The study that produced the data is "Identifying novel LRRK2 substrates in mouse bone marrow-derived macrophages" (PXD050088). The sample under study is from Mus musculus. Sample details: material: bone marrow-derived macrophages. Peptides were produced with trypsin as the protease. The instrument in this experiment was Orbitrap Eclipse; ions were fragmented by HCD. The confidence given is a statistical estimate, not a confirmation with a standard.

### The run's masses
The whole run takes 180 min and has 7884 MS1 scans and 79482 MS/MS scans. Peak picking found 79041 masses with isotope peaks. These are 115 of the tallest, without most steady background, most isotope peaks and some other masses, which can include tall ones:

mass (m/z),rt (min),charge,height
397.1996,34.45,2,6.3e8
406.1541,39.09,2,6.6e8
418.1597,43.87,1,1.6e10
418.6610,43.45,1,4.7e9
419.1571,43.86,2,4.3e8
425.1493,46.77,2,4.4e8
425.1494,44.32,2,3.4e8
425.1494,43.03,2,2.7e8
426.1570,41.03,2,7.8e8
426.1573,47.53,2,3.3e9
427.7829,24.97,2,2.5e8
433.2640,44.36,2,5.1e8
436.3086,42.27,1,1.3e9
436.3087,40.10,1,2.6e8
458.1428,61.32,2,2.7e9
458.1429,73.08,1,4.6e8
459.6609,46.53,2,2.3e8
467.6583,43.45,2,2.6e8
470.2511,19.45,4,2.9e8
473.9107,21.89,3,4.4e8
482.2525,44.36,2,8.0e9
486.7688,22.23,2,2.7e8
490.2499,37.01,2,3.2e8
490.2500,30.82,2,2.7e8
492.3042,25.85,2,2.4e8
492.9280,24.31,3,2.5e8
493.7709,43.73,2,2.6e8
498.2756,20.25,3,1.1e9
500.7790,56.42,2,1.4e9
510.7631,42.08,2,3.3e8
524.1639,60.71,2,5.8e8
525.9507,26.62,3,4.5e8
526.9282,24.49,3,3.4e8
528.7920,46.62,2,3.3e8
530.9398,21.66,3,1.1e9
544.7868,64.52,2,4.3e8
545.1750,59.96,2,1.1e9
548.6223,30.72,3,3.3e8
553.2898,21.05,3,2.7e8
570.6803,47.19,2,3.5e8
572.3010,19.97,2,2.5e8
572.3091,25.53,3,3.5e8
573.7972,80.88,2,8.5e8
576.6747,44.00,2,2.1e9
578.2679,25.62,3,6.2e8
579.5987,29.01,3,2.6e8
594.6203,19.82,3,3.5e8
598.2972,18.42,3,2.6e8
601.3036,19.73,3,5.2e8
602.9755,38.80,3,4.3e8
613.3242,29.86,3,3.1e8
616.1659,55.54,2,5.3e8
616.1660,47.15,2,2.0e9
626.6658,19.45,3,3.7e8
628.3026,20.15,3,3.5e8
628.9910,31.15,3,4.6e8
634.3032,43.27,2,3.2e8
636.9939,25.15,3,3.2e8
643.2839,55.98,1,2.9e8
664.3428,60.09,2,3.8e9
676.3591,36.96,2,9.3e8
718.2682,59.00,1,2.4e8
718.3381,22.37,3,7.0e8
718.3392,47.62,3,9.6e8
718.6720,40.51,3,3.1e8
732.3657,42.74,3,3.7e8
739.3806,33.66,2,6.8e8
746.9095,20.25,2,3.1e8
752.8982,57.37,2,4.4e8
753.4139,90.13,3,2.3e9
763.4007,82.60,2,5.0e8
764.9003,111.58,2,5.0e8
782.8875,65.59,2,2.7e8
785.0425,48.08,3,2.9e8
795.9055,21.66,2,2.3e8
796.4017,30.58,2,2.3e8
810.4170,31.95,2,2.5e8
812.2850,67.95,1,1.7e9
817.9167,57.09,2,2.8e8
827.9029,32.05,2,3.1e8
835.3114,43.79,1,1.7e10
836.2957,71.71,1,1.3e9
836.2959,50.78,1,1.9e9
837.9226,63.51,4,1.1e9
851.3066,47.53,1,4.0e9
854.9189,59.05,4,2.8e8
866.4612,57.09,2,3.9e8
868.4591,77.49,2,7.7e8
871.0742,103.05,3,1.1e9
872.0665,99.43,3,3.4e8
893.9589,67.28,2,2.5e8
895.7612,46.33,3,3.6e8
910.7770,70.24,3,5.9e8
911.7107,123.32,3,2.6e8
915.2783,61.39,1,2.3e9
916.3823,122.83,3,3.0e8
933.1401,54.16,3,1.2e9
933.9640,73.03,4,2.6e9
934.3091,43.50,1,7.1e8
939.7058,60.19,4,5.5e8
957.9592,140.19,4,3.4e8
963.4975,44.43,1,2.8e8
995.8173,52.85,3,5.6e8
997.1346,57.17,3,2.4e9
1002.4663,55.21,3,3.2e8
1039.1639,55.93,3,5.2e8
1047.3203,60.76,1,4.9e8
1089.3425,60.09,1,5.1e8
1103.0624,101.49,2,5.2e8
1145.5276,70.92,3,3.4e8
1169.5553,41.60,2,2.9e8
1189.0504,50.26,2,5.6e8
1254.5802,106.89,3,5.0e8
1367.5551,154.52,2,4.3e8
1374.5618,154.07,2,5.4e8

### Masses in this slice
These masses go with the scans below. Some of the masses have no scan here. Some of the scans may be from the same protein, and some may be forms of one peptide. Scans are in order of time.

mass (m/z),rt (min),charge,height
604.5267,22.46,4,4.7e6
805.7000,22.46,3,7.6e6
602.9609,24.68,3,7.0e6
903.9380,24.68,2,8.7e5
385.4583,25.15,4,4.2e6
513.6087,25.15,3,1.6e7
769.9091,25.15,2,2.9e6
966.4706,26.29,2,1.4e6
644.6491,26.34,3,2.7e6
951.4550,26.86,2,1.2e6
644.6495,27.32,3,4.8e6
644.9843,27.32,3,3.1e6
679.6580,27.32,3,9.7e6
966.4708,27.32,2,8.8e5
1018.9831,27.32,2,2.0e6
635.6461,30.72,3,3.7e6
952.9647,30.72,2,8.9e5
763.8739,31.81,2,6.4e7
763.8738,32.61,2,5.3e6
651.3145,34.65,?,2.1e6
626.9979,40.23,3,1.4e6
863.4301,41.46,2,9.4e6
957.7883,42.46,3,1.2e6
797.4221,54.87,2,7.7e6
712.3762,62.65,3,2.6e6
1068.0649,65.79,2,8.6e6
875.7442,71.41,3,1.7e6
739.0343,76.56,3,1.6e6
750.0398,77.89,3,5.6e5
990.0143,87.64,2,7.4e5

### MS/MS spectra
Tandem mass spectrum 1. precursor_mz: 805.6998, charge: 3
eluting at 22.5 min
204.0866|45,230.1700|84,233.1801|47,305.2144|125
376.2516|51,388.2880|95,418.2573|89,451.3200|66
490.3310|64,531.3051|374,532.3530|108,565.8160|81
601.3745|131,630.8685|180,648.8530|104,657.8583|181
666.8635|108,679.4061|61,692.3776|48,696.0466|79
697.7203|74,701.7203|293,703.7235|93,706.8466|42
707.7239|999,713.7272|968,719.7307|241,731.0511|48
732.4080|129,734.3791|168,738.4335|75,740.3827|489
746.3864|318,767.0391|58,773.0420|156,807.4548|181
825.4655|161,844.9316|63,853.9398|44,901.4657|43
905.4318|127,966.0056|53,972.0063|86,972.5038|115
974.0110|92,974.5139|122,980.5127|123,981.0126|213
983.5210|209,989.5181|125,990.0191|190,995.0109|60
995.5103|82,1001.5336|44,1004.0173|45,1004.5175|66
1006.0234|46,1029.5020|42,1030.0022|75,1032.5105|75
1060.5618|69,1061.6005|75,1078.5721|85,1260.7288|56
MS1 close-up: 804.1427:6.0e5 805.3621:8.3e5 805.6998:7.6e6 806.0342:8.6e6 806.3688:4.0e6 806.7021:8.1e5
First choice: [TMTpro]-ARS[Phospho]HS[Phospho]PSS[Phospho]PERNNK[TMTpro]
How sure: highly likely
Matched peaks: 531.3051 [y6++]; 657.8583 [y9-H3PO4++]; 773.0420 [precursor-H3PO4+++]; 601.3745 [b3-H3PO4]; 905.4318 [b5-H3PO4]; 305.2144 [whole tag]; 532.3530 [b2]; 418.2573 [y4++]; 565.8160 [y7-H3PO4++]; 738.4335 [b4-H3PO4]; 1061.6005 [y6]; 451.3200 [y1]; 679.4061 [y3]; 376.2516 [b1]; 706.8466 [y9++]

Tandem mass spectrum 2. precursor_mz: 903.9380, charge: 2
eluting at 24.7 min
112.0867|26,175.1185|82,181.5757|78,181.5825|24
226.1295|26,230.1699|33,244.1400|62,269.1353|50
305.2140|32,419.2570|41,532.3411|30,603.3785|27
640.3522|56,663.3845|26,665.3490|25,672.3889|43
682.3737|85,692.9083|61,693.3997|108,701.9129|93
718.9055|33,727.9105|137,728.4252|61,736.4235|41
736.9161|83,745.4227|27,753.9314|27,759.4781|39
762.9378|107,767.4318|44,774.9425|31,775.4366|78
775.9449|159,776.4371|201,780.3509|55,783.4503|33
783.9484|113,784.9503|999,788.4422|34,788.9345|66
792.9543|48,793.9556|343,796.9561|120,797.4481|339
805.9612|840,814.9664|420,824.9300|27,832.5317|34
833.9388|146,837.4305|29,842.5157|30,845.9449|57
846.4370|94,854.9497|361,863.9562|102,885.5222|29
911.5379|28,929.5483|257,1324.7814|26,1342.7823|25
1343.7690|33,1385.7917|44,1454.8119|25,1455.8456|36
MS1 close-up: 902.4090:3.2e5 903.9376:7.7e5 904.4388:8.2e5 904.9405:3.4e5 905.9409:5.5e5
First choice: [TMTpro]-NLARTS[Phospho]PGQRS[Phospho]R
How sure: highly likely
Next best: [TMTpro]-NLART[Phospho]SPGQRS[Phospho]R (less likely)
Matched peaks for the first candidate: 854.9497 [precursor-H3PO4++]; 929.5483 [b6-H3PO4]; 682.3737 [y6-H3PO4]; 175.1185 [y1]; 244.1400 [y2-H3PO4]; 780.3509 [y6]; 419.2570 [b1]; 759.4781 [b4]; 305.2140 [whole tag]; 532.3411 [b2]; 842.5157 [b5-H2O]; 603.3785 [b3]; 112.0867 [R-NH3 immonium]

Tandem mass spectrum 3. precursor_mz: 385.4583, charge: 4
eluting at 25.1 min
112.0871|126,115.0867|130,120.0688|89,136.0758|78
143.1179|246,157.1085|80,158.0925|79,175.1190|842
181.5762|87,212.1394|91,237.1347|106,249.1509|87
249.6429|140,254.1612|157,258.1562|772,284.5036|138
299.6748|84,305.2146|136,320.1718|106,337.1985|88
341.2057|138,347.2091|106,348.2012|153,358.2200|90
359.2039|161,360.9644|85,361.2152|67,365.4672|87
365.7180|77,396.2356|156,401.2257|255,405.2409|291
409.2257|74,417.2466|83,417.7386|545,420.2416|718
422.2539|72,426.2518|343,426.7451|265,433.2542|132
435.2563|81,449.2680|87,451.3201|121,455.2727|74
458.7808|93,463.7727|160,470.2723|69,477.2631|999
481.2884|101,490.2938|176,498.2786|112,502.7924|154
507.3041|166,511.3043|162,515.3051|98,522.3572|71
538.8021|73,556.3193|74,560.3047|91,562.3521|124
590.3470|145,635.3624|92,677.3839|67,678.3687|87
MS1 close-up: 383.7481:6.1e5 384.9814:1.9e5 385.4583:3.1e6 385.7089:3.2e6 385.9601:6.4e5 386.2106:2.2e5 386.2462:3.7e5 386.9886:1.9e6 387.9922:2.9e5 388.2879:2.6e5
First choice: [TMTpro]-DGLPRT[Phospho]PSRR
How sure: almost certain
Matched peaks: 477.2631 [b2]; 175.1190 [y1]; 258.1562 [y4++]; 420.2416 [b1]; 426.2518 [y7-H3PO4++]; 401.2257 [y3-NH3]; 511.3043 [y9-H3PO4++]; 463.7727 [b6-H3PO4++]; 254.1612 [internal-PR]; 590.3470 [b3]; 249.6429 [y4-NH3++]; 305.2146 [whole tag]; 112.0871 [R-NH3 immonium]; 562.3521 [a3]; 498.2786 [y4-NH3]; 515.3051 [y4]; 249.1509 [y4-H2O++]; 449.2680 [a2]; 360.9644 [precursor-H3PO4++++]; 299.6748 [y5-H3PO4++]; 157.1085 [y1-H2O]; 158.0925 [y1-NH3]; 422.2539 [b5++]; 361.2152 [precursor-H3PO4++++ iso1]

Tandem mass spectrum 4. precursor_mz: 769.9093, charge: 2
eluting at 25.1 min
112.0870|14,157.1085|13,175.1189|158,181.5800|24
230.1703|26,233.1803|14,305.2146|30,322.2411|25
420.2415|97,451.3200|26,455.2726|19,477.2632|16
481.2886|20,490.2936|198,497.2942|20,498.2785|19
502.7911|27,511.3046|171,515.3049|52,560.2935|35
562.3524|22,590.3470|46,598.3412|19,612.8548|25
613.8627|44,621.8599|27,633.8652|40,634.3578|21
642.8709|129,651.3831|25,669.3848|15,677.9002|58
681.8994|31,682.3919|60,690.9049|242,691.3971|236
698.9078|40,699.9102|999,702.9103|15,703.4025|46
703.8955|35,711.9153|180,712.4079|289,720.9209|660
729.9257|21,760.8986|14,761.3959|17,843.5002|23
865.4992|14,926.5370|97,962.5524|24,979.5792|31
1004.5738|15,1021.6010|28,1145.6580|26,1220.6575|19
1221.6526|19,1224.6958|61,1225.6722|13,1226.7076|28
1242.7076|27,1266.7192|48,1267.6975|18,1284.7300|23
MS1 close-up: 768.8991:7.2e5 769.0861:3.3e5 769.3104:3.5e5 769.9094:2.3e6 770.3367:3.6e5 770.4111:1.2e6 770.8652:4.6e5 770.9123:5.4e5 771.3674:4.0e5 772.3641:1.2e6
The same neutral mass as scan 3, at another charge and at about the same time. Recurring here: scan 3's b1, b2, b3, y1 and y4.
First choice: [TMTpro]-DGLPRT[Phospho]PSRR
How sure: almost certain
Matched peaks: 720.9209 [precursor-H3PO4++]; 511.3046 [y9-H3PO4++]; 175.1189 [y1]; 420.2415 [b1]; 926.5370 [b6-H3PO4]; 515.3049 [y4]; 1266.7192 [b9-H3PO4]; 590.3470 [b3]; 633.8652 [b9-H3PO4++]; 560.2935 [y9++]; 305.2146 [whole tag]; 1021.6010 [y9-H3PO4]; 843.5002 [b5]; 562.3524 [a3]; 497.2942 [y4-H2O]; 498.2785 [y4-NH3]; 598.3412 [y5-H3PO4]; 761.3959 [precursor-NH3++]; 477.2632 [b2]; 669.3848 [b4-H2O]; 112.0870 [R-NH3 immonium]; 760.8986 [precursor-H2O++]; 157.1085 [y1-H2O]

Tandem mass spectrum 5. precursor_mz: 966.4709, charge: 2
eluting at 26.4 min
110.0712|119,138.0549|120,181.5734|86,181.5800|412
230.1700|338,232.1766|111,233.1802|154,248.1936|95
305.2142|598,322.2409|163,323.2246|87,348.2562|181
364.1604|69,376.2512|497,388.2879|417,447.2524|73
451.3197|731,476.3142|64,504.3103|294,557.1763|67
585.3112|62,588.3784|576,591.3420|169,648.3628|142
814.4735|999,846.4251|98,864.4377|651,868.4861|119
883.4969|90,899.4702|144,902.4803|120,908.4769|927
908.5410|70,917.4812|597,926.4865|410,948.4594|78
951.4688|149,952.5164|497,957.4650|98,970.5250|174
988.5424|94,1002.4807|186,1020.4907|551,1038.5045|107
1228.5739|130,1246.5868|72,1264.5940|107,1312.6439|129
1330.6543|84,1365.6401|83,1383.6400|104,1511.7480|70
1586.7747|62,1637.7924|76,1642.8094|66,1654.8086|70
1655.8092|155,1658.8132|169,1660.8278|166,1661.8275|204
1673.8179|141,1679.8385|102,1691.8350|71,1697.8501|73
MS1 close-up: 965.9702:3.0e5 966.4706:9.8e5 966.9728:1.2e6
First choice: [TMTpro]-AQSGTDSS[Phospho]PEHK[TMTpro]
How sure: almost certain
Matched peaks: 814.4735 [y4]; 451.3197 [y1]; 864.4377 [b6]; 305.2142 [whole tag]; 917.4812 [precursor-H3PO4++]; 588.3784 [y2]; 1020.4907 [b8-H3PO4]; 376.2512 [b1]; 504.3103 [b2]; 348.2562 [a1]; 970.5250 [y6-H3PO4]; 591.3420 [b3]; 951.4688 [b7]; 648.3628 [b4]; 110.0712 [H immonium]; 1383.6400 [b11-H3PO4]; 846.4251 [b6-H2O]; 957.4650 [precursor-H2O++]; 883.4969 [y5-H3PO4]; 1330.6543 [y10-H3PO4]; 1246.5868 [b10-H3PO4]; 364.1604 [internal-PEH]; 476.3142 [a2]

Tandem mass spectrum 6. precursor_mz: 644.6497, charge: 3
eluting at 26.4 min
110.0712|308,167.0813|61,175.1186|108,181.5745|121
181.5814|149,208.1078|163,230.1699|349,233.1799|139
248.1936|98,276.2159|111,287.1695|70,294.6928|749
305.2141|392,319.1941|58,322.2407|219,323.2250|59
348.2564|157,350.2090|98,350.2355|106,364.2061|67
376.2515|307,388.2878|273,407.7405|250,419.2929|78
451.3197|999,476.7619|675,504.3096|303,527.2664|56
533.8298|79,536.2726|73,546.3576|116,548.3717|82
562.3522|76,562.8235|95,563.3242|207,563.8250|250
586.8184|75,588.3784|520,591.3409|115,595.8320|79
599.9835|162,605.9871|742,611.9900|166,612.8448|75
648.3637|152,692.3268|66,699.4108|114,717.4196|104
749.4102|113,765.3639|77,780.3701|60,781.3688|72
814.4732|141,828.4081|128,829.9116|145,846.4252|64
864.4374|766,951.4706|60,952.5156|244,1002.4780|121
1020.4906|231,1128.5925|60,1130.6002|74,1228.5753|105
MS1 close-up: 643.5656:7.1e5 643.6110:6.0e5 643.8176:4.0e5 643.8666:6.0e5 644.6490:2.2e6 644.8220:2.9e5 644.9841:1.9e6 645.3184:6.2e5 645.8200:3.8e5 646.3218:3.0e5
Same neutral mass as scan 5, in a different charge state and at about the same time. Recurring here: scan 5's b2, b3, b4, b6, b7, y1, y2 and y4.
First choice: [TMTpro]-AQSGTDSS[Phospho]PEHK[TMTpro]
How sure: almost certain
Matched peaks: 451.3197 [y1]; 864.4374 [b6]; 294.6928 [y2++]; 588.3784 [y2]; 305.2141 [whole tag]; 110.0712 [H immonium]; 376.2515 [b1]; 504.3096 [b2]; 407.7405 [y4++]; 1020.4906 [b8-H3PO4]; 611.9900 [precursor-H3PO4+++]; 348.2564 [a1]; 648.3637 [b4]; 814.4732 [y4]; 591.3409 [b3]; 699.4108 [y3-H2O]; 749.4102 [b5]; 717.4196 [y3]; 350.2090 [y3-H2O++]; 692.3268 [b11-H3PO4++]; 846.4252 [b6-H2O]; 951.4706 [b7]

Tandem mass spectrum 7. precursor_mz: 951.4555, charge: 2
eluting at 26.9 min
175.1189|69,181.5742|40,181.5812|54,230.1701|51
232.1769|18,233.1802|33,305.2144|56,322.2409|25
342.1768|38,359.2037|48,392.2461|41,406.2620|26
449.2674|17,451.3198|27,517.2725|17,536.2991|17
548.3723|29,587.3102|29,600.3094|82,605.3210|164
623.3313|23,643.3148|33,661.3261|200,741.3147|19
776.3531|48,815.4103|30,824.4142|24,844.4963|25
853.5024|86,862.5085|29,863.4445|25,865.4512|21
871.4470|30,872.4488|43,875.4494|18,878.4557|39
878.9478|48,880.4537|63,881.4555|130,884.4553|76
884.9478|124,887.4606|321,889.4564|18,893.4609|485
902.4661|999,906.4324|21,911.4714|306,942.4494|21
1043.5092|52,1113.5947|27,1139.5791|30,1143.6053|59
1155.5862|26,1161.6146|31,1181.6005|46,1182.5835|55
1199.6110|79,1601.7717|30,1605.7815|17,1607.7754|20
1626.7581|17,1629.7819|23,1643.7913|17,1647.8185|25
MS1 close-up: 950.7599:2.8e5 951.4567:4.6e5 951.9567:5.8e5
First choice: [TMTpro]-SGSS[Phospho]PGLRDGSGTPSR
How sure: almost certain
Matched peaks: 902.4661 [precursor-H3PO4++]; 661.3261 [y7]; 605.3210 [b4-H3PO4]; 600.3094 [y12++]; 1199.6110 [y12]; 175.1189 [y1]; 1143.6053 [b9-H3PO4]; 305.2144 [whole tag]; 1182.5835 [y12-NH3]; 359.2037 [y3]; 776.3531 [y8]; 1181.6005 [y12-H2O]; 392.2461 [b1]; 342.1768 [y3-NH3]; 643.3148 [y7-H2O]; 815.4103 [b15-H3PO4++]; 942.4494 [precursor-H2O++]; 536.2991 [b3]; 517.2725 [y5]; 449.2674 [b2]

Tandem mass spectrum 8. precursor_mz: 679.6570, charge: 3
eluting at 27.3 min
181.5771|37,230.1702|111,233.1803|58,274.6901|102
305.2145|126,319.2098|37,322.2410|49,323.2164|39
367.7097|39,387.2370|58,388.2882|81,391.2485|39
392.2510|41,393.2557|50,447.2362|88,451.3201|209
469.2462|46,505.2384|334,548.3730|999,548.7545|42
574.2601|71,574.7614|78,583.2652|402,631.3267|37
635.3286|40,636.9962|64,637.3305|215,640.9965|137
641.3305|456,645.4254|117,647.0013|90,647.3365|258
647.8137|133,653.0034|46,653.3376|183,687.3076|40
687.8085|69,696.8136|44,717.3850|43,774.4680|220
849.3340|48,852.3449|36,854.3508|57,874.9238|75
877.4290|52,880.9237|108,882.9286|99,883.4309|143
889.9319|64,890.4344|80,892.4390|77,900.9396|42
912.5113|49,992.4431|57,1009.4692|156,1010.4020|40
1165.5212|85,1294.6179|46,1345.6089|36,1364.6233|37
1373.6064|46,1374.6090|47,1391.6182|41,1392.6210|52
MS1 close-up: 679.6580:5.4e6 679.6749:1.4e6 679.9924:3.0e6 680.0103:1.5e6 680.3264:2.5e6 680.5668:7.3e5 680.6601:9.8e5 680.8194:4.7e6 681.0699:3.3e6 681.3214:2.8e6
First choice: [TMTpro]-GRSEC[Carbamidomethyl]DSS[Phospho]PEPK[TMTpro]
How sure: almost certain
Matched peaks: 548.3730 [y2]; 583.2652 [b8-H3PO4++]; 505.2384 [b6++]; 774.4680 [y4]; 451.3201 [y1]; 1009.4692 [b6]; 305.2145 [whole tag]; 274.6901 [y2++]; 647.0013 [precursor-H3PO4+++]; 1165.5212 [b8-H3PO4]; 992.4431 [b6-NH3]; 1392.6210 [b10-H3PO4 iso1]; 717.3850 [b4-NH3]; 548.7545 [b7++]; 1391.6182 [b10-H3PO4]; 367.7097 [b4++]

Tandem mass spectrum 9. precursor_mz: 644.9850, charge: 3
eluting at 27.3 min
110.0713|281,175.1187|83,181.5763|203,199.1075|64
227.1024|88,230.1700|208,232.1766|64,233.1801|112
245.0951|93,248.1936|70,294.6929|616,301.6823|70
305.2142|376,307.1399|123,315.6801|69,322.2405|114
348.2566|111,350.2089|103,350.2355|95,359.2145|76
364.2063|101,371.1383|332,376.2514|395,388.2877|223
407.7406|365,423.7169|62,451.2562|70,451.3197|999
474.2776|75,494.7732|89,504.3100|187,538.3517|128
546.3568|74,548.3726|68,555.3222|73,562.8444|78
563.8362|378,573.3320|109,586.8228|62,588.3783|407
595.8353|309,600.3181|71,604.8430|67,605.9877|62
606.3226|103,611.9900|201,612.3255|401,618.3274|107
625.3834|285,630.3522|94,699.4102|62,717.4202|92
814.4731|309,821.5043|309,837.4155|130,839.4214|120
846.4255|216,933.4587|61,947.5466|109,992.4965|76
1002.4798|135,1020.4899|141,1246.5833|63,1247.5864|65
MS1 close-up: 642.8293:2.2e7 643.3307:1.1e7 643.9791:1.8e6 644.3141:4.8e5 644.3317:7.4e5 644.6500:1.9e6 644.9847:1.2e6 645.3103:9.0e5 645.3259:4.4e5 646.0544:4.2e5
First choice: [TMTpro]-AQS[Phospho]GTDSSPEHK[TMTpro] as its M+1 isotope
How sure: highly likely
Next best: [TMTpro]-AQSGT[Phospho]DSSPEHK[TMTpro] as its M+1 isotope (less likely)
Matched peaks for the first candidate: 451.3197 [y1]; 294.6929 [y2++]; 588.3783 [y2]; 612.3255 [precursor-H3PO4+++ iso1]; 376.2514 [b1]; 305.2142 [whole tag]; 407.7406 [y4++]; 814.4731 [y4]; 110.0713 [H immonium]; 846.4255 [b6-H3PO4]; 611.9900 [precursor-H3PO4+++]; 504.3100 [b2]; 1020.4899 [b8-H3PO4]; 348.2566 [a1]; 573.3320 [b3-H3PO4]; 350.2089 [y3-H2O++]; 630.3522 [b4-H3PO4]; 717.4202 [y3]; 494.7732 [y6++]; 227.1024 [internal-PE]; 359.2145 [y3++]; 451.2562 [y5++]; 1247.5864 [b10-H3PO4 iso1]; 199.1075 [internal-PE-CO]; 1246.5833 [b10-H3PO4]; 699.4102 [y3-H2O]; 933.4587 [b7-H3PO4]

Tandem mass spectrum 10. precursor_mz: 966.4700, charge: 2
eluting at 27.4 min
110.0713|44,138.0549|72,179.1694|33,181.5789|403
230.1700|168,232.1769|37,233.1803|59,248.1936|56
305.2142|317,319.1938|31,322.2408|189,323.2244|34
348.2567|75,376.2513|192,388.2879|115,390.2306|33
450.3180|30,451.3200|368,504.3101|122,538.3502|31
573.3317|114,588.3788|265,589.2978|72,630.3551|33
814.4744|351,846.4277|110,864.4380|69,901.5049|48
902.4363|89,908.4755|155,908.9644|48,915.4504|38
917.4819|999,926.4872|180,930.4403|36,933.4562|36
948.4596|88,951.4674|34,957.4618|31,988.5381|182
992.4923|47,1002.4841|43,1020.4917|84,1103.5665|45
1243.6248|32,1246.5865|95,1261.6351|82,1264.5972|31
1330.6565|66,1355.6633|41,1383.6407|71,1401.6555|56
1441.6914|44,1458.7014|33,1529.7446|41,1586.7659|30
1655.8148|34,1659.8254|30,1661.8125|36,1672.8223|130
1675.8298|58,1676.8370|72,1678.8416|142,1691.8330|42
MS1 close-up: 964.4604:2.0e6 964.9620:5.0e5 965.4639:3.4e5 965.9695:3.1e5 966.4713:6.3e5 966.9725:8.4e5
Same precursor as scan 5. A modification may sit on another residue here, which would move the fragments between the two sites. The peaks in common include scan 5's b1, b2, y1, y2 and y4.
First choice: [TMTpro]-AQS[Phospho]GTDSSPEHK[TMTpro]
How sure: almost certain
Matched peaks: 917.4819 [precursor-H3PO4++]; 451.3200 [y1]; 814.4744 [y4]; 305.2142 [whole tag]; 588.3788 [y2]; 376.2513 [b1]; 988.5381 [y6]; 504.3101 [b2]; 573.3317 [b3-H3PO4]; 846.4277 [b6-H3PO4]; 1246.5865 [b10-H3PO4]; 1020.4917 [b8-H3PO4]; 1261.6351 [y9]; 348.2567 [a1]; 1383.6407 [b11-H3PO4]; 1330.6565 [y10-H3PO4]; 901.5049 [y5]; 1103.5665 [y7]; 110.0713 [H immonium]; 933.4562 [b7-H3PO4]; 630.3551 [b4-H3PO4]; 1458.7014 [y11-H3PO4]; 1243.6248 [y9-H2O]; 957.4618 [precursor-H2O++]

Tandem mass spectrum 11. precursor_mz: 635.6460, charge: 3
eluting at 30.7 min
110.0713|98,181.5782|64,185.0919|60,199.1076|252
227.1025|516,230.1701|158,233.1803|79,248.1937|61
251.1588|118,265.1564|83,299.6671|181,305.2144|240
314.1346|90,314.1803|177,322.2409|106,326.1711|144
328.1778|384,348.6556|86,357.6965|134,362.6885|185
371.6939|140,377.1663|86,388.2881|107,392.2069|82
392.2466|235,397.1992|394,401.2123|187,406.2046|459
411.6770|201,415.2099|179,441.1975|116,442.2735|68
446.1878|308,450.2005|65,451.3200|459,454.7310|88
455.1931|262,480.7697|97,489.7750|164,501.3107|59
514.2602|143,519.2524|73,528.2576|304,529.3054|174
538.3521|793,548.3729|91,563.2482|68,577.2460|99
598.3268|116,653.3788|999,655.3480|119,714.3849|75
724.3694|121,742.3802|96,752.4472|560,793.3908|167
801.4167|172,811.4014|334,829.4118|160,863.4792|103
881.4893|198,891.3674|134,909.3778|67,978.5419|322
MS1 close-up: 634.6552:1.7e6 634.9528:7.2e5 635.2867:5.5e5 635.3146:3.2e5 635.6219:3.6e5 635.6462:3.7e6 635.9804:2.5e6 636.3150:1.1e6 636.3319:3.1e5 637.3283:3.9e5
First choice: [TMTpro]-SHS[Phospho]GSSPEVDSK[TMTpro]
How sure: almost certain
Matched peaks: 653.3788 [y3]; 538.3521 [y2]; 752.4472 [y4]; 227.1025 [internal-PE]; 451.3200 [y1]; 328.1778 [b4-H3PO4++]; 978.5419 [y6]; 528.2576 [b8-H3PO4++]; 455.1931 [b6-H2O++]; 199.1076 [internal-PE-CO]; 305.2144 [whole tag]; 392.2466 [b1]; 411.6770 [b5-H2O++]; 881.4893 [y5]; 299.6671 [b3-H3PO4++]; 415.2099 [b6-H3PO4++]; 529.3054 [b2]; 489.7750 [y6++]; 829.4118 [b6-H3PO4]; 326.1711 [internal-PEV]; 371.6939 [b5-H3PO4++]; 655.3480 [b4-H3PO4]; 598.3268 [b3-H3PO4]; 441.1975 [internal-PEVD]; 863.4792 [y5-H2O]; 577.2460 [b8++]; 110.0713 [H immonium]; 480.7697 [y6-H2O++]; 742.3802 [b5-H3PO4]; 314.1346 [internal-SPE]; 377.1663 [b4++]; 348.6556 [b3++]; 265.1564 [b2++]; 909.3778 [b6-H2O]; 185.0919 [internal-SP]; 501.3107 [a2]

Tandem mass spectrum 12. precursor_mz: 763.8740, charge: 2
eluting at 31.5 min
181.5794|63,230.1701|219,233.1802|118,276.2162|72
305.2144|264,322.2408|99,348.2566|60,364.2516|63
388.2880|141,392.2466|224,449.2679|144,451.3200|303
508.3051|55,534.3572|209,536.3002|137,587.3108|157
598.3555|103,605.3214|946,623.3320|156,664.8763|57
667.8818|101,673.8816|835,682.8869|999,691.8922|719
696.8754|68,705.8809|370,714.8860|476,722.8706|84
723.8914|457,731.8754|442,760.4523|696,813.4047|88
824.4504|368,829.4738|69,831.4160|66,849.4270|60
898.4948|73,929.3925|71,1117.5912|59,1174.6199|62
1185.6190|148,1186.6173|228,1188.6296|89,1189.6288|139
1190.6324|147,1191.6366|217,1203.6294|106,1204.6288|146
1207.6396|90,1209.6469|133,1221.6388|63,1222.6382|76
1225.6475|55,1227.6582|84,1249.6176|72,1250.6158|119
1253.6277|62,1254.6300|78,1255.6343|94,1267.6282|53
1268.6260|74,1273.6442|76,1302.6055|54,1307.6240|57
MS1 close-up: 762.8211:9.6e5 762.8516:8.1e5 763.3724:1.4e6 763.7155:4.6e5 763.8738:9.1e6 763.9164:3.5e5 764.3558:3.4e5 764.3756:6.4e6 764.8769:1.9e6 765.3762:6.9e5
First choice: [TMTpro]-SGSS[Phospho]PEM[Oxidation]K[TMTpro]
How sure: almost certain
Matched peaks: 605.3214 [b4-H3PO4]; 760.4523 [y4-CH4SO]; 714.8860 [precursor-H3PO4++]; 731.8754 [precursor-CH4SO++]; 824.4504 [y4]; 451.3200 [y1]; 305.2144 [whole tag]; 392.2466 [b1]; 534.3572 [y2-CH4SO]; 449.2679 [b2]; 536.3002 [b3]; 598.3555 [y2]; 929.3925 [b6]; 831.4160 [b6-H3PO4]; 364.2516 [a1]; 508.3051 [a3]

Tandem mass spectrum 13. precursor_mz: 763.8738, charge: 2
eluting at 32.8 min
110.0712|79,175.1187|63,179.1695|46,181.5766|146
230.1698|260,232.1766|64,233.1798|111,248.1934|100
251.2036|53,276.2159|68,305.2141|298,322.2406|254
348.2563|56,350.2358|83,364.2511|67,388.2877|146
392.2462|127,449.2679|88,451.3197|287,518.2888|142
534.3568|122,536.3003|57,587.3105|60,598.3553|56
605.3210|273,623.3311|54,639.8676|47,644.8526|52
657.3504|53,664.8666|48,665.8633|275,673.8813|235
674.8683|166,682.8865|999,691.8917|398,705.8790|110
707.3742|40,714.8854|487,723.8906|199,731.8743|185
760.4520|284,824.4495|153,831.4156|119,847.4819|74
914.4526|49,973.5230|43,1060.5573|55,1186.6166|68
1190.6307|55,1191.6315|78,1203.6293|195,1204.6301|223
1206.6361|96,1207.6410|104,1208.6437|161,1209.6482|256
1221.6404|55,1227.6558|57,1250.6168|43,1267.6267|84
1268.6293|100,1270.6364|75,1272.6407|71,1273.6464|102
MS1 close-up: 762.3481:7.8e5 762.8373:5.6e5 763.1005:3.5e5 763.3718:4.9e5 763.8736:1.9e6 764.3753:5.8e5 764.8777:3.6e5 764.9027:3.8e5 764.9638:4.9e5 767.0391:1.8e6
Same precursor as scan 12. The peaks in common include scan 12's b1, b2, b3, y1, y2 and y4.
First choice: [TMTpro]-SGSS[Phospho]PEM[Oxidation]K[TMTpro]
How sure: highly likely
Matched peaks: 714.8854 [precursor-H3PO4++]; 305.2141 [whole tag]; 451.3197 [y1]; 760.4520 [y4-CH4SO]; 605.3210 [b4-H3PO4]; 731.8743 [precursor-CH4SO++]; 824.4495 [y4]; 518.2888 [b3-H2O]; 392.2462 [b1]; 534.3568 [y2-CH4SO]; 831.4156 [b6-H3PO4]; 449.2679 [b2]; 364.2511 [a1]; 536.3003 [b3]; 598.3553 [y2]

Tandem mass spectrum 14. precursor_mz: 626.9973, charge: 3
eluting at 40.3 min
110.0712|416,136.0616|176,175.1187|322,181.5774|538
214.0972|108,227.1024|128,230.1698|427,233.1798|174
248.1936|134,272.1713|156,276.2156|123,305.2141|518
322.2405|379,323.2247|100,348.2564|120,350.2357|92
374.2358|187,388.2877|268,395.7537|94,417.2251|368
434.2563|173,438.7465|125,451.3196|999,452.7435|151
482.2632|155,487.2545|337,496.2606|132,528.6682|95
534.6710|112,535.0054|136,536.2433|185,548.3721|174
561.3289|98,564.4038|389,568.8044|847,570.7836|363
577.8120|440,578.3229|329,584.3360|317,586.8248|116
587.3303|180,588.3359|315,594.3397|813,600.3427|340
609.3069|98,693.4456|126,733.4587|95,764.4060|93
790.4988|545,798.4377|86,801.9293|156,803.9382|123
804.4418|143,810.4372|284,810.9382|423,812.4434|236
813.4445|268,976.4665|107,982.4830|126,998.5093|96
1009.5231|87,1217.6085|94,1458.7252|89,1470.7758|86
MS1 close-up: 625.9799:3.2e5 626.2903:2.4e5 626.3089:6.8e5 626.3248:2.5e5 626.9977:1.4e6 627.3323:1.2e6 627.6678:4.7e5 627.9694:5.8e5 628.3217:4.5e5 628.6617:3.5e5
First choice: [TMTpro]-ERSSS[Phospho]ASPELK[TMTpro]
How sure: about even
Next best: [TMTpro]-ERSS[Phospho]SASPELK[TMTpro] (less likely); [TMTpro]-ERS[Phospho]SSASPELK[TMTpro] (less likely)
Matched peaks for the first candidate: 451.3196 [y1]; 594.3397 [precursor-H3PO4+++]; 790.4988 [y4]; 305.2141 [whole tag]; 564.4038 [y2]; 417.2251 [b5-H3PO4++]; 536.2433 [b7-H2O++]; 434.2563 [b1]; 452.7435 [b6-H3PO4++]; 496.2606 [b7-H3PO4++]; 693.4456 [y3]; 609.3069 [b9-H3PO4++]; 1217.6085 [b9-H3PO4]; 395.7537 [y4++]

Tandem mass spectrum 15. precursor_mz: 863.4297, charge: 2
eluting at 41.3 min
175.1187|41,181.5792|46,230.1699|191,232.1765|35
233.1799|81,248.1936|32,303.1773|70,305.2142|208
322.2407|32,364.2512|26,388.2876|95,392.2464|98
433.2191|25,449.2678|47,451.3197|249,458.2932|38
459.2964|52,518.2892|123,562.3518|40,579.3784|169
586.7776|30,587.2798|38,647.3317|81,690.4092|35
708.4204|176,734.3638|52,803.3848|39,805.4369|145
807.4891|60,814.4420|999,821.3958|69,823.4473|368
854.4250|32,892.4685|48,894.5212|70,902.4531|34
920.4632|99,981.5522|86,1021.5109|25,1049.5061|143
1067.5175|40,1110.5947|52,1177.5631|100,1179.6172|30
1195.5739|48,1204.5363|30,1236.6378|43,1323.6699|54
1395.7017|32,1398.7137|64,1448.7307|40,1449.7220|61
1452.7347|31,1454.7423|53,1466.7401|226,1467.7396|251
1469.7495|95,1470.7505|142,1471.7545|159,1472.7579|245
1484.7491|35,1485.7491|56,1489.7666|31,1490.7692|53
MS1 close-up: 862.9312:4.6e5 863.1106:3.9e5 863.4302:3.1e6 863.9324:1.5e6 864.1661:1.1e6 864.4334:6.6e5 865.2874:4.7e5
First choice: [TMTpro]-SGS[Phospho]ESSVEQK[TMTpro]
How sure: almost certain
Matched peaks: 814.4420 [precursor-H3PO4++]; 451.3197 [y1]; 305.2142 [whole tag]; 708.4204 [y3]; 579.3784 [y2]; 1049.5061 [b8-H3PO4]; 518.2892 [b3-H3PO4]; 1177.5631 [b9-H3PO4]; 920.4632 [b7-H3PO4]; 392.2464 [b1]; 981.5522 [y6]; 647.3317 [b4-H3PO4]; 894.5212 [y5]; 821.3958 [b6-H3PO4]; 807.4891 [y4]; 734.3638 [b5-H3PO4]; 1110.5947 [y7]; 449.2678 [b2]; 1236.6378 [y9-H3PO4]; 562.3518 [y2-NH3]; 690.4092 [y3-H2O]; 854.4250 [precursor-H2O++]; 1179.6172 [y8-H3PO4]; 364.2512 [a1]

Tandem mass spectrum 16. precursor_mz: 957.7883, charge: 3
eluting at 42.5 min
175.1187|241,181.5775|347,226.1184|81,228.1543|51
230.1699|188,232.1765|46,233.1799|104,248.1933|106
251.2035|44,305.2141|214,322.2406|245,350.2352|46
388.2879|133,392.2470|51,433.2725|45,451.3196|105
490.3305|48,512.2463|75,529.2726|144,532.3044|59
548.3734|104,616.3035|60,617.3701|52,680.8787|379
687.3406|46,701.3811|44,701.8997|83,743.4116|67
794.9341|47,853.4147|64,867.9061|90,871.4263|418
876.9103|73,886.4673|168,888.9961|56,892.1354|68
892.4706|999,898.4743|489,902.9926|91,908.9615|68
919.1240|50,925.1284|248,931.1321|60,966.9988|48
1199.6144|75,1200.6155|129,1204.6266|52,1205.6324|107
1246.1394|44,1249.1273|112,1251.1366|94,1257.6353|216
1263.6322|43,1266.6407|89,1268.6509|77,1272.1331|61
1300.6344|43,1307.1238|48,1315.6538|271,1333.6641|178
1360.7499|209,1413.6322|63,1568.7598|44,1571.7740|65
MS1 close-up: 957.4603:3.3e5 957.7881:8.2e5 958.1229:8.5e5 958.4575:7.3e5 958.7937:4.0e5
First choice: [TMTpro]-SRS[Phospho]GS[Phospho]SQELDGK[TMTpro]PSASPQER
How sure: more likely than not
Next best: [TMTpro]-SRS[Phospho]GSS[Phospho]QELDGK[TMTpro]PSASPQER (less likely); [TMTpro]-SRSGS[Phospho]S[Phospho]QELDGK[TMTpro]PSASPQER (less likely)
Matched peaks for the first candidate: 871.4263 [y8]; 680.8787 [y10++]; 925.1284 [precursor-H3PO4+++]; 175.1187 [y1]; 305.2141 [whole tag]; 1360.7499 [y10]; 529.2726 [y4]; 512.2463 [y4-NH3]; 853.4147 [y8-H2O]; 1413.6322 [b10-H3PO4]; 616.3035 [y5]; 617.3701 [b3-H3PO4]; 392.2470 [b1]; 966.9988 [y15++]; 794.9341 [y12++]; 687.3406 [y6]

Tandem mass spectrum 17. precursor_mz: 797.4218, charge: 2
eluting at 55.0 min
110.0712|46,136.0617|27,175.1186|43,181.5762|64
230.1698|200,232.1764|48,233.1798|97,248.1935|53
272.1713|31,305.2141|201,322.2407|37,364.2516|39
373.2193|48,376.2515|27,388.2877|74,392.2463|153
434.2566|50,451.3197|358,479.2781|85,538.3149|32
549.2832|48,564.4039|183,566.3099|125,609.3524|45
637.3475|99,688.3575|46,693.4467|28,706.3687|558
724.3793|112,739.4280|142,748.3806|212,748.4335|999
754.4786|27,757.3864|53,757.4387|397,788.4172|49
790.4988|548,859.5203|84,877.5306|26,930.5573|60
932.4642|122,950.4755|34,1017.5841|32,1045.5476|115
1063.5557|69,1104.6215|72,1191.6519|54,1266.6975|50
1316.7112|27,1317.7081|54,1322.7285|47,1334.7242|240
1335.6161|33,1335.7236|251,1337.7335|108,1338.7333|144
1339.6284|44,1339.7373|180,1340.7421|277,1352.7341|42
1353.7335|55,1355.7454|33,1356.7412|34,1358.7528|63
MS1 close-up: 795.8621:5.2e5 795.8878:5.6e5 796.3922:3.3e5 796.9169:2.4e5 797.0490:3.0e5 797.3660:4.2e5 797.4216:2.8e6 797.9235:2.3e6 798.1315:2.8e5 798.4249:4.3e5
First choice: [TMTpro]-SSSAS[Phospho]PELK[TMTpro]
How sure: almost certain
Matched peaks: 748.4335 [precursor-H3PO4++]; 706.3687 [b5-H3PO4]; 790.4988 [y4]; 451.3197 [y1]; 305.2141 [whole tag]; 564.4039 [y2]; 392.2463 [b1]; 566.3099 [b3]; 932.4642 [b7-H3PO4]; 1045.5476 [b8-H3PO4]; 637.3475 [b4]; 479.2781 [b2]; 859.5203 [y5-H3PO4]; 1104.6215 [y8-H3PO4]; 930.5573 [y6-H3PO4]; 788.4172 [precursor-H2O++]; 549.2832 [y7-H2O++]; 609.3524 [a4]; 364.2516 [a1]; 538.3149 [a3]; 1017.5841 [y7-H3PO4]; 693.4467 [y3]

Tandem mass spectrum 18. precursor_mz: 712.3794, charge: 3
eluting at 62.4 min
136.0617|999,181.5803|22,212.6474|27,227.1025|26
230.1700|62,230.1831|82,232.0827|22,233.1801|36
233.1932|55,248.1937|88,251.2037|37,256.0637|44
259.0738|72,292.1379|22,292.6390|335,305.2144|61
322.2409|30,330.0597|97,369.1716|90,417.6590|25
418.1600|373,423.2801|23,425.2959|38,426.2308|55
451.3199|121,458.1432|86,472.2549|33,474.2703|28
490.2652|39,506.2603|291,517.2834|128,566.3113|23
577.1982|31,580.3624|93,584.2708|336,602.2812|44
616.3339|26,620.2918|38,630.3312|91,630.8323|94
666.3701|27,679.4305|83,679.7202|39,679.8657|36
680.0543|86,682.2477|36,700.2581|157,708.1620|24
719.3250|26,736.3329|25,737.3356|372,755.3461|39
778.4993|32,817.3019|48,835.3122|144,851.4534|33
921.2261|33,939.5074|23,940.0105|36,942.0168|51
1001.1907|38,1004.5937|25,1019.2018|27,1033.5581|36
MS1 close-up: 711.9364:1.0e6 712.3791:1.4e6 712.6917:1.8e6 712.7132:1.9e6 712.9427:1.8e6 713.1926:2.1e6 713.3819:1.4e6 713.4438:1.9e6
First choice: [TMTpro]-RSSSELS[Phospho]PEVVEK[TMTpro]
How sure: highly likely
Matched peaks: 517.2834 [b7-H3PO4++]; 451.3199 [y1]; 630.8323 [b9-H3PO4++ iso1]; 580.3624 [y2]; 630.3312 [b9-H3PO4++]; 680.0543 [precursor-H3PO4+++ iso1]; 679.4305 [y3]; 305.2144 [whole tag]; 426.2308 [b5++]; 679.7202 [precursor-H3PO4+++]; 1033.5581 [b7-H3PO4]; 679.8657 [b10-H3PO4++]; 851.4534 [b5]; 778.4993 [y4]; 1004.5937 [y6]

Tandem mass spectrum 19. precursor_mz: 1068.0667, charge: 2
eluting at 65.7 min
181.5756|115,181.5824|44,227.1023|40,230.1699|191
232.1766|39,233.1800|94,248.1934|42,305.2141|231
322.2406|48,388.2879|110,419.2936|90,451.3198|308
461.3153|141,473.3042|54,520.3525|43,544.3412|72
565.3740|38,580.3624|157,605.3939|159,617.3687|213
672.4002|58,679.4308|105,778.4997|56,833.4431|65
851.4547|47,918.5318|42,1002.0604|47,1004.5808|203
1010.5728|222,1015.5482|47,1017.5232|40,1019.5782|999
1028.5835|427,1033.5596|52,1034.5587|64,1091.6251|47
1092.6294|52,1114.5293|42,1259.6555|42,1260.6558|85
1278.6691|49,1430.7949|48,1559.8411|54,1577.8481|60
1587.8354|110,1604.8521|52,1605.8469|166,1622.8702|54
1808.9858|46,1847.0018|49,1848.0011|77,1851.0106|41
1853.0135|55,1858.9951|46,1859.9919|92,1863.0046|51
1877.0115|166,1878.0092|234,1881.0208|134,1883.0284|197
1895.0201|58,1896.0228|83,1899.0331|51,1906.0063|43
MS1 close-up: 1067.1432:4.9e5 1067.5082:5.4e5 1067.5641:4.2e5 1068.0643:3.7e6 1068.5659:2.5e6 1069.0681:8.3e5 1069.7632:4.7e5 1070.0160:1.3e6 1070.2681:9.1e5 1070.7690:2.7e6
First choice: [TMTpro]-RSSSELS[Phospho]PEVVEK[TMTpro]
How sure: about even
Next best: [TMTpro]-RSS[Phospho]SELSPEVVEK[TMTpro] (less likely); [TMTpro]-RSSS[Phospho]ELSPEVVEK[TMTpro] (less likely); [TMTpro]-RS[Phospho]SSELSPEVVEK[TMTpro] (less likely)
Matched peaks for the first candidate: 451.3198 [y1]; 305.2141 [whole tag]; 617.3687 [b3-H2O]; 580.3624 [y2]; 461.3153 [b1]; 679.4308 [y3]; 833.4431 [b5-H2O]; 1034.5587 [b7-H3PO4 iso1]; 778.4997 [y4]; 1033.5596 [b7-H3PO4]; 851.4547 [b5]; 520.3525 [a2]; 1259.6555 [b9-H3PO4]

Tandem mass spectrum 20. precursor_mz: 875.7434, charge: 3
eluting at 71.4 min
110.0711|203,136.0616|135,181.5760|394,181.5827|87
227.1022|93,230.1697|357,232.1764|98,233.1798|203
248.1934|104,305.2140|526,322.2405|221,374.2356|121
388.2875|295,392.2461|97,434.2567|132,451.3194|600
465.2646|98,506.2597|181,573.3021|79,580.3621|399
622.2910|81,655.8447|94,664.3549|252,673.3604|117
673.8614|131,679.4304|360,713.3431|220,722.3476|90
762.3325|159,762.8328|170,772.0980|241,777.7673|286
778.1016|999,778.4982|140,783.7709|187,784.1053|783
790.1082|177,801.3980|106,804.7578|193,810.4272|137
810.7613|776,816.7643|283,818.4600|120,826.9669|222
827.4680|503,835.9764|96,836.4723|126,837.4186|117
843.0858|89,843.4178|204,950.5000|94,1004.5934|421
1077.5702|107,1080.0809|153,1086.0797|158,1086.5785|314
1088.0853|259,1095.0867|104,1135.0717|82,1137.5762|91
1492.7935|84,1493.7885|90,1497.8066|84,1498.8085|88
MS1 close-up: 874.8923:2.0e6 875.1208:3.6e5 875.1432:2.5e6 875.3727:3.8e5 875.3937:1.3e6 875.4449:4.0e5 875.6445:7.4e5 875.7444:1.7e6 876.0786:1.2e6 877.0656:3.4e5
First choice: [TMTpro]-SSRRSS[Phospho]S[Phospho]ELS[Phospho]PEVVEK[TMTpro]
How sure: less likely
Next best: [TMTpro]-SS[Phospho]RRSSS[Phospho]ELS[Phospho]PEVVEK[TMTpro] (less likely); [TMTpro]-SSRRS[Phospho]S[Phospho]SELS[Phospho]PEVVEK[TMTpro] (less likely); [TMTpro]-SSRRS[Phospho]SS[Phospho]ELS[Phospho]PEVVEK[TMTpro] (less likely)
Matched peaks for the first candidate: 451.3194 [y1]; 305.2140 [whole tag]; 1004.5934 [y6]; 580.3621 [y2]; 679.4304 [y3]; 843.4178 [precursor-H3PO4+++ iso1]; 762.8328 [b10-H3PO4++ iso1]; 762.3325 [b10-H3PO4++]; 778.4982 [y4]; 392.2461 [b1]; 843.0858 [precursor-H3PO4+++]; 622.2910 [b8-H3PO4++]

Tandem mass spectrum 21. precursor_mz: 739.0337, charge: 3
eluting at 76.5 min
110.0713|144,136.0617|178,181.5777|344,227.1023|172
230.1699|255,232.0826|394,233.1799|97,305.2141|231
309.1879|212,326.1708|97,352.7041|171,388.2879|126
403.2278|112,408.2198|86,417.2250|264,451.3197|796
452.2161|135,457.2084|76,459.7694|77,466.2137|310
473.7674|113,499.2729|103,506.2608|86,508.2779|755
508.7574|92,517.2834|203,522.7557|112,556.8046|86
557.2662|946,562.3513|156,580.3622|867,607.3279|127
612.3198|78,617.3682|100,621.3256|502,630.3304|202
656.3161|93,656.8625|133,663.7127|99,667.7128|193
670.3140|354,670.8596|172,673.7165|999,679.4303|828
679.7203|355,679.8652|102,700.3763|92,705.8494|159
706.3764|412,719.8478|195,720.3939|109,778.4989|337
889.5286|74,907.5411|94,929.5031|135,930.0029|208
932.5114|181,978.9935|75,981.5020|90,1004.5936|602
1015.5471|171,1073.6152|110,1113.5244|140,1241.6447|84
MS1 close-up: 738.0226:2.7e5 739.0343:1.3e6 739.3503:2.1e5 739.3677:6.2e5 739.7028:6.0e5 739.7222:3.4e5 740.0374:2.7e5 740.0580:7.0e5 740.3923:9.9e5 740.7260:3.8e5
Against scan 18, the neutral mass is about 79.96 Da heavier. Shared peaks include that scan's y1, y2, y3, y4 and y6. Shifted by that mass, divided by the ion's charge: that scan's b5++ to 466.2137.
First choice: [TMTpro]-RSS[Phospho]SELS[Phospho]PEVVEK[TMTpro]
How sure: about even
Next best: [TMTpro]-RS[Phospho]SSELS[Phospho]PEVVEK[TMTpro] (less likely); [TMTpro]-RSSS[Phospho]ELS[Phospho]PEVVEK[TMTpro] (less likely)
Matched peaks for the first candidate: 557.2662 [b7-H3PO4++]; 580.3622 [y2]; 679.4303 [y3]; 451.3197 [y1]; 1004.5936 [y6]; 706.3764 [precursor-H3PO4+++]; 670.3140 [b9-H3PO4++]; 778.4989 [y4]; 466.2137 [b5++]; 417.2250 [b5-H3PO4++]; 305.2141 [whole tag]; 309.1879 [b3-H3PO4++]; 719.8478 [b10-H3PO4++]; 227.1023 [internal-PE]; 352.7041 [b4-H3PO4++]; 562.3513 [y2-H2O]; 1113.5244 [b7-H3PO4]; 473.7674 [b6-H3PO4++]; 522.7557 [b6++]; 1073.6152 [y7-H3PO4]; 617.3682 [b3-H3PO4]; 326.1708 [internal-PEV]; 907.5411 [y5]; 457.2084 [b5-H2O++]; 889.5286 [y5-H2O]

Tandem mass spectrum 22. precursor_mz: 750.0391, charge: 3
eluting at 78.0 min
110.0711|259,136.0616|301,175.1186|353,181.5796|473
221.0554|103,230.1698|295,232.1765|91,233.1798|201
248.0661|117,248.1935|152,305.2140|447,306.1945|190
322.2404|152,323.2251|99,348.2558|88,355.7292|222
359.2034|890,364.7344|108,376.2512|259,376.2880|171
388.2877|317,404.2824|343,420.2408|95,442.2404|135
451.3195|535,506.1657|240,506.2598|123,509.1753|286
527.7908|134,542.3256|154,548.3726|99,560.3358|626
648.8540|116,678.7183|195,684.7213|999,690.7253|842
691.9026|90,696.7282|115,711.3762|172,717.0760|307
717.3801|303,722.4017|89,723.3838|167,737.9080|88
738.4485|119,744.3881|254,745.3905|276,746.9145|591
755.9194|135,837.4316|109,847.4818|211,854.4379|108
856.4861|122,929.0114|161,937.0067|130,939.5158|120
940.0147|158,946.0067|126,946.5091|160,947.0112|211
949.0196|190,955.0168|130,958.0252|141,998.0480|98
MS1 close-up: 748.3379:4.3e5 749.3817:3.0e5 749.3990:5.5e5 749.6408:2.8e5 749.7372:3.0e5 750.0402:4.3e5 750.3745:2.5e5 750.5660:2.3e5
First choice: [TMTpro]-VSS[Phospho]PVLETVQQRT[Phospho]PSR
How sure: more likely than not
Next best: [TMTpro]-VSS[Phospho]PVLET[Phospho]VQQRTPSR (less likely); [TMTpro]-VS[Phospho]SPVLETVQQRT[Phospho]PSR (less likely)
Matched peaks for the first candidate: 359.2034 [y3]; 560.3358 [b3-H3PO4]; 746.9145 [y13-H3PO4++]; 305.2140 [whole tag]; 175.1186 [y1]; 404.2824 [b1]; 717.3801 [precursor-H3PO4+++]; 376.2880 [a1]; 442.2404 [y4-H3PO4]; 527.7908 [y9-H3PO4++]; 648.8540 [y11-H3PO4++]; 854.4379 [b5]

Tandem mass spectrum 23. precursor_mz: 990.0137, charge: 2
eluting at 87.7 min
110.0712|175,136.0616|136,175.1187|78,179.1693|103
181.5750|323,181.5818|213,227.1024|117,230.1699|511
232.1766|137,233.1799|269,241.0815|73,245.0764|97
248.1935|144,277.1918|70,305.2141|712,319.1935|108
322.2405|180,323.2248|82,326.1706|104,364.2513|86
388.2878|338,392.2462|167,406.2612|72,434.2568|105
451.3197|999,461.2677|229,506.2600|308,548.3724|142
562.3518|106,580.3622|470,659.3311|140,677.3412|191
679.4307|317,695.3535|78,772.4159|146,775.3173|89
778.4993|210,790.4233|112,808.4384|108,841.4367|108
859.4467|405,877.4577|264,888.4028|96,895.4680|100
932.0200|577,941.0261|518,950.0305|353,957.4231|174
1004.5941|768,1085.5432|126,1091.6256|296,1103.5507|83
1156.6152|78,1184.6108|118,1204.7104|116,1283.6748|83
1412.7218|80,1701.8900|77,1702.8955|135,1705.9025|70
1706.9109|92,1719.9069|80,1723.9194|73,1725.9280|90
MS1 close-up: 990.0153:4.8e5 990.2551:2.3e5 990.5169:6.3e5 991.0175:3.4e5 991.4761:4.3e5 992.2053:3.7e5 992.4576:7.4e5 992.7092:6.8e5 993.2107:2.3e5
Relative to scan 18, this peptide measures about 156.10 Da lighter. Recurring here: that scan's y1, y2, y3, y4 and y6.
First choice: [TMTpro]-SS[Phospho]SELSPEVVEK[TMTpro]
How sure: more likely than not
Next best: [TMTpro]-SSS[Phospho]ELSPEVVEK[TMTpro] (less likely)
Matched peaks for the first candidate: 451.3197 [y1]; 1004.5941 [y6]; 305.2141 [whole tag]; 941.0261 [precursor-H3PO4++]; 580.3622 [y2]; 679.4307 [y3]; 1091.6256 [y7]; 877.4577 [b6-H3PO4]; 461.2677 [b2-H3PO4]; 778.4993 [y4]; 677.3412 [b4-H3PO4]; 957.4231 [b6-H2O]; 392.2462 [b1]; 227.1024 [internal-PE]; 1204.7104 [y8]; 790.4233 [b5-H3PO4]; 562.3518 [y2-H2O]; 326.1706 [internal-PEV]; 888.4028 [b5]; 775.3173 [b4]; 364.2513 [a1]; 1103.5507 [b8-H3PO4]

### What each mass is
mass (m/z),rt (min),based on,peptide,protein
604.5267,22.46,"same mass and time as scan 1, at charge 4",[TMTpro]-ARS[Phospho]HS[Phospho]PSS[Phospho]PERNNK[TMTpro],Srrm2
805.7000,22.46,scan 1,[TMTpro]-ARS[Phospho]HS[Phospho]PSS[Phospho]PERNNK[TMTpro],Srrm2
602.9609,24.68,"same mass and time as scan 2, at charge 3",[TMTpro]-NLARTS[Phospho]PGQRS[Phospho]R (site uncertain),Srrm2
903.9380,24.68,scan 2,[TMTpro]-NLARTS[Phospho]PGQRS[Phospho]R (site uncertain),Srrm2
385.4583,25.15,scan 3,[TMTpro]-DGLPRT[Phospho]PSRR,Srrm2
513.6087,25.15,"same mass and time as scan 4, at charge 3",[TMTpro]-DGLPRT[Phospho]PSRR,Srrm2
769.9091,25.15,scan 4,[TMTpro]-DGLPRT[Phospho]PSRR,Srrm2
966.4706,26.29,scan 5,[TMTpro]-AQSGTDSS[Phospho]PEHK[TMTpro],Srrm2
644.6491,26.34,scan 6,[TMTpro]-AQSGTDSS[Phospho]PEHK[TMTpro],Srrm2
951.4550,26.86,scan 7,[TMTpro]-SGSS[Phospho]PGLRDGSGTPSR,Srrm2
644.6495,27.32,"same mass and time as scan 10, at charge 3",[TMTpro]-AQS[Phospho]GTDSSPEHK[TMTpro],Srrm2
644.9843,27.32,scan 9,[TMTpro]-AQS[Phospho]GTDSSPEHK[TMTpro] as its M+1 isotope (site uncertain),Srrm2
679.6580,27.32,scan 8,[TMTpro]-GRSEC[Carbamidomethyl]DSS[Phospho]PEPK[TMTpro],Srrm2
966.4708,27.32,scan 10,[TMTpro]-AQS[Phospho]GTDSSPEHK[TMTpro],Srrm2
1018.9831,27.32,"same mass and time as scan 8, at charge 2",[TMTpro]-GRSEC[Carbamidomethyl]DSS[Phospho]PEPK[TMTpro],Srrm2
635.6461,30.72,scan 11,[TMTpro]-SHS[Phospho]GSSPEVDSK[TMTpro],Srrm2
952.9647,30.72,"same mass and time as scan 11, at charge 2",[TMTpro]-SHS[Phospho]GSSPEVDSK[TMTpro],Srrm2
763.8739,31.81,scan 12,[TMTpro]-SGSS[Phospho]PEM[Oxidation]K[TMTpro],Srrm2
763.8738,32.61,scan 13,[TMTpro]-SGSS[Phospho]PEM[Oxidation]K[TMTpro],Srrm2
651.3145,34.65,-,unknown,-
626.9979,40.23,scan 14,[TMTpro]-ERSSS[Phospho]ASPELK[TMTpro] (site uncertain),Srrm2
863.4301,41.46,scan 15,[TMTpro]-SGS[Phospho]ESSVEQK[TMTpro],Srrm2
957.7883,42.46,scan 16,[TMTpro]-SRS[Phospho]GS[Phospho]SQELDGK[TMTpro]PSASPQER (site uncertain),Srrm2
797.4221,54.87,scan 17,[TMTpro]-SSSAS[Phospho]PELK[TMTpro],Srrm2
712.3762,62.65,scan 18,[TMTpro]-RSSSELS[Phospho]PEVVEK[TMTpro],Srrm2
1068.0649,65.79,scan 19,[TMTpro]-RSSSELS[Phospho]PEVVEK[TMTpro] (site uncertain),Srrm2
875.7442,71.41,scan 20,[TMTpro]-SSRRSS[Phospho]S[Phospho]ELS[Phospho]PEVVEK[TMTpro] (only a guess),"Srrm2, if the peptide is right"
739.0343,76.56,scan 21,[TMTpro]-RSS[Phospho]SELS[Phospho]PEVVEK[TMTpro] (site uncertain),Srrm2
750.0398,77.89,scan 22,[TMTpro]-VSS[Phospho]PVLETVQQRT[Phospho]PSR (site uncertain),Srrm2
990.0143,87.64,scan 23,[TMTpro]-SS[Phospho]SELSPEVVEK[TMTpro] (site uncertain),Srrm2

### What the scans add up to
- Scans 1, 2, 3, 4, 5, 6, 7, 8, 9, 10, 11, 12, 13, 14, 15, 16, 17, 18, 19, 21, 22 and 23: 15 peptides of Serine/arginine repetitive matrix protein 2 (Srrm2, Q8BTI8). These scans cover residues 1337-1349, 1358-1394, 1397-1412, 1432-1443, 1451-1464, 1473-1512, 1533-1544, 1554-1561 and 1570-1581 of its 2703 residues. Scan 20 may belong here too.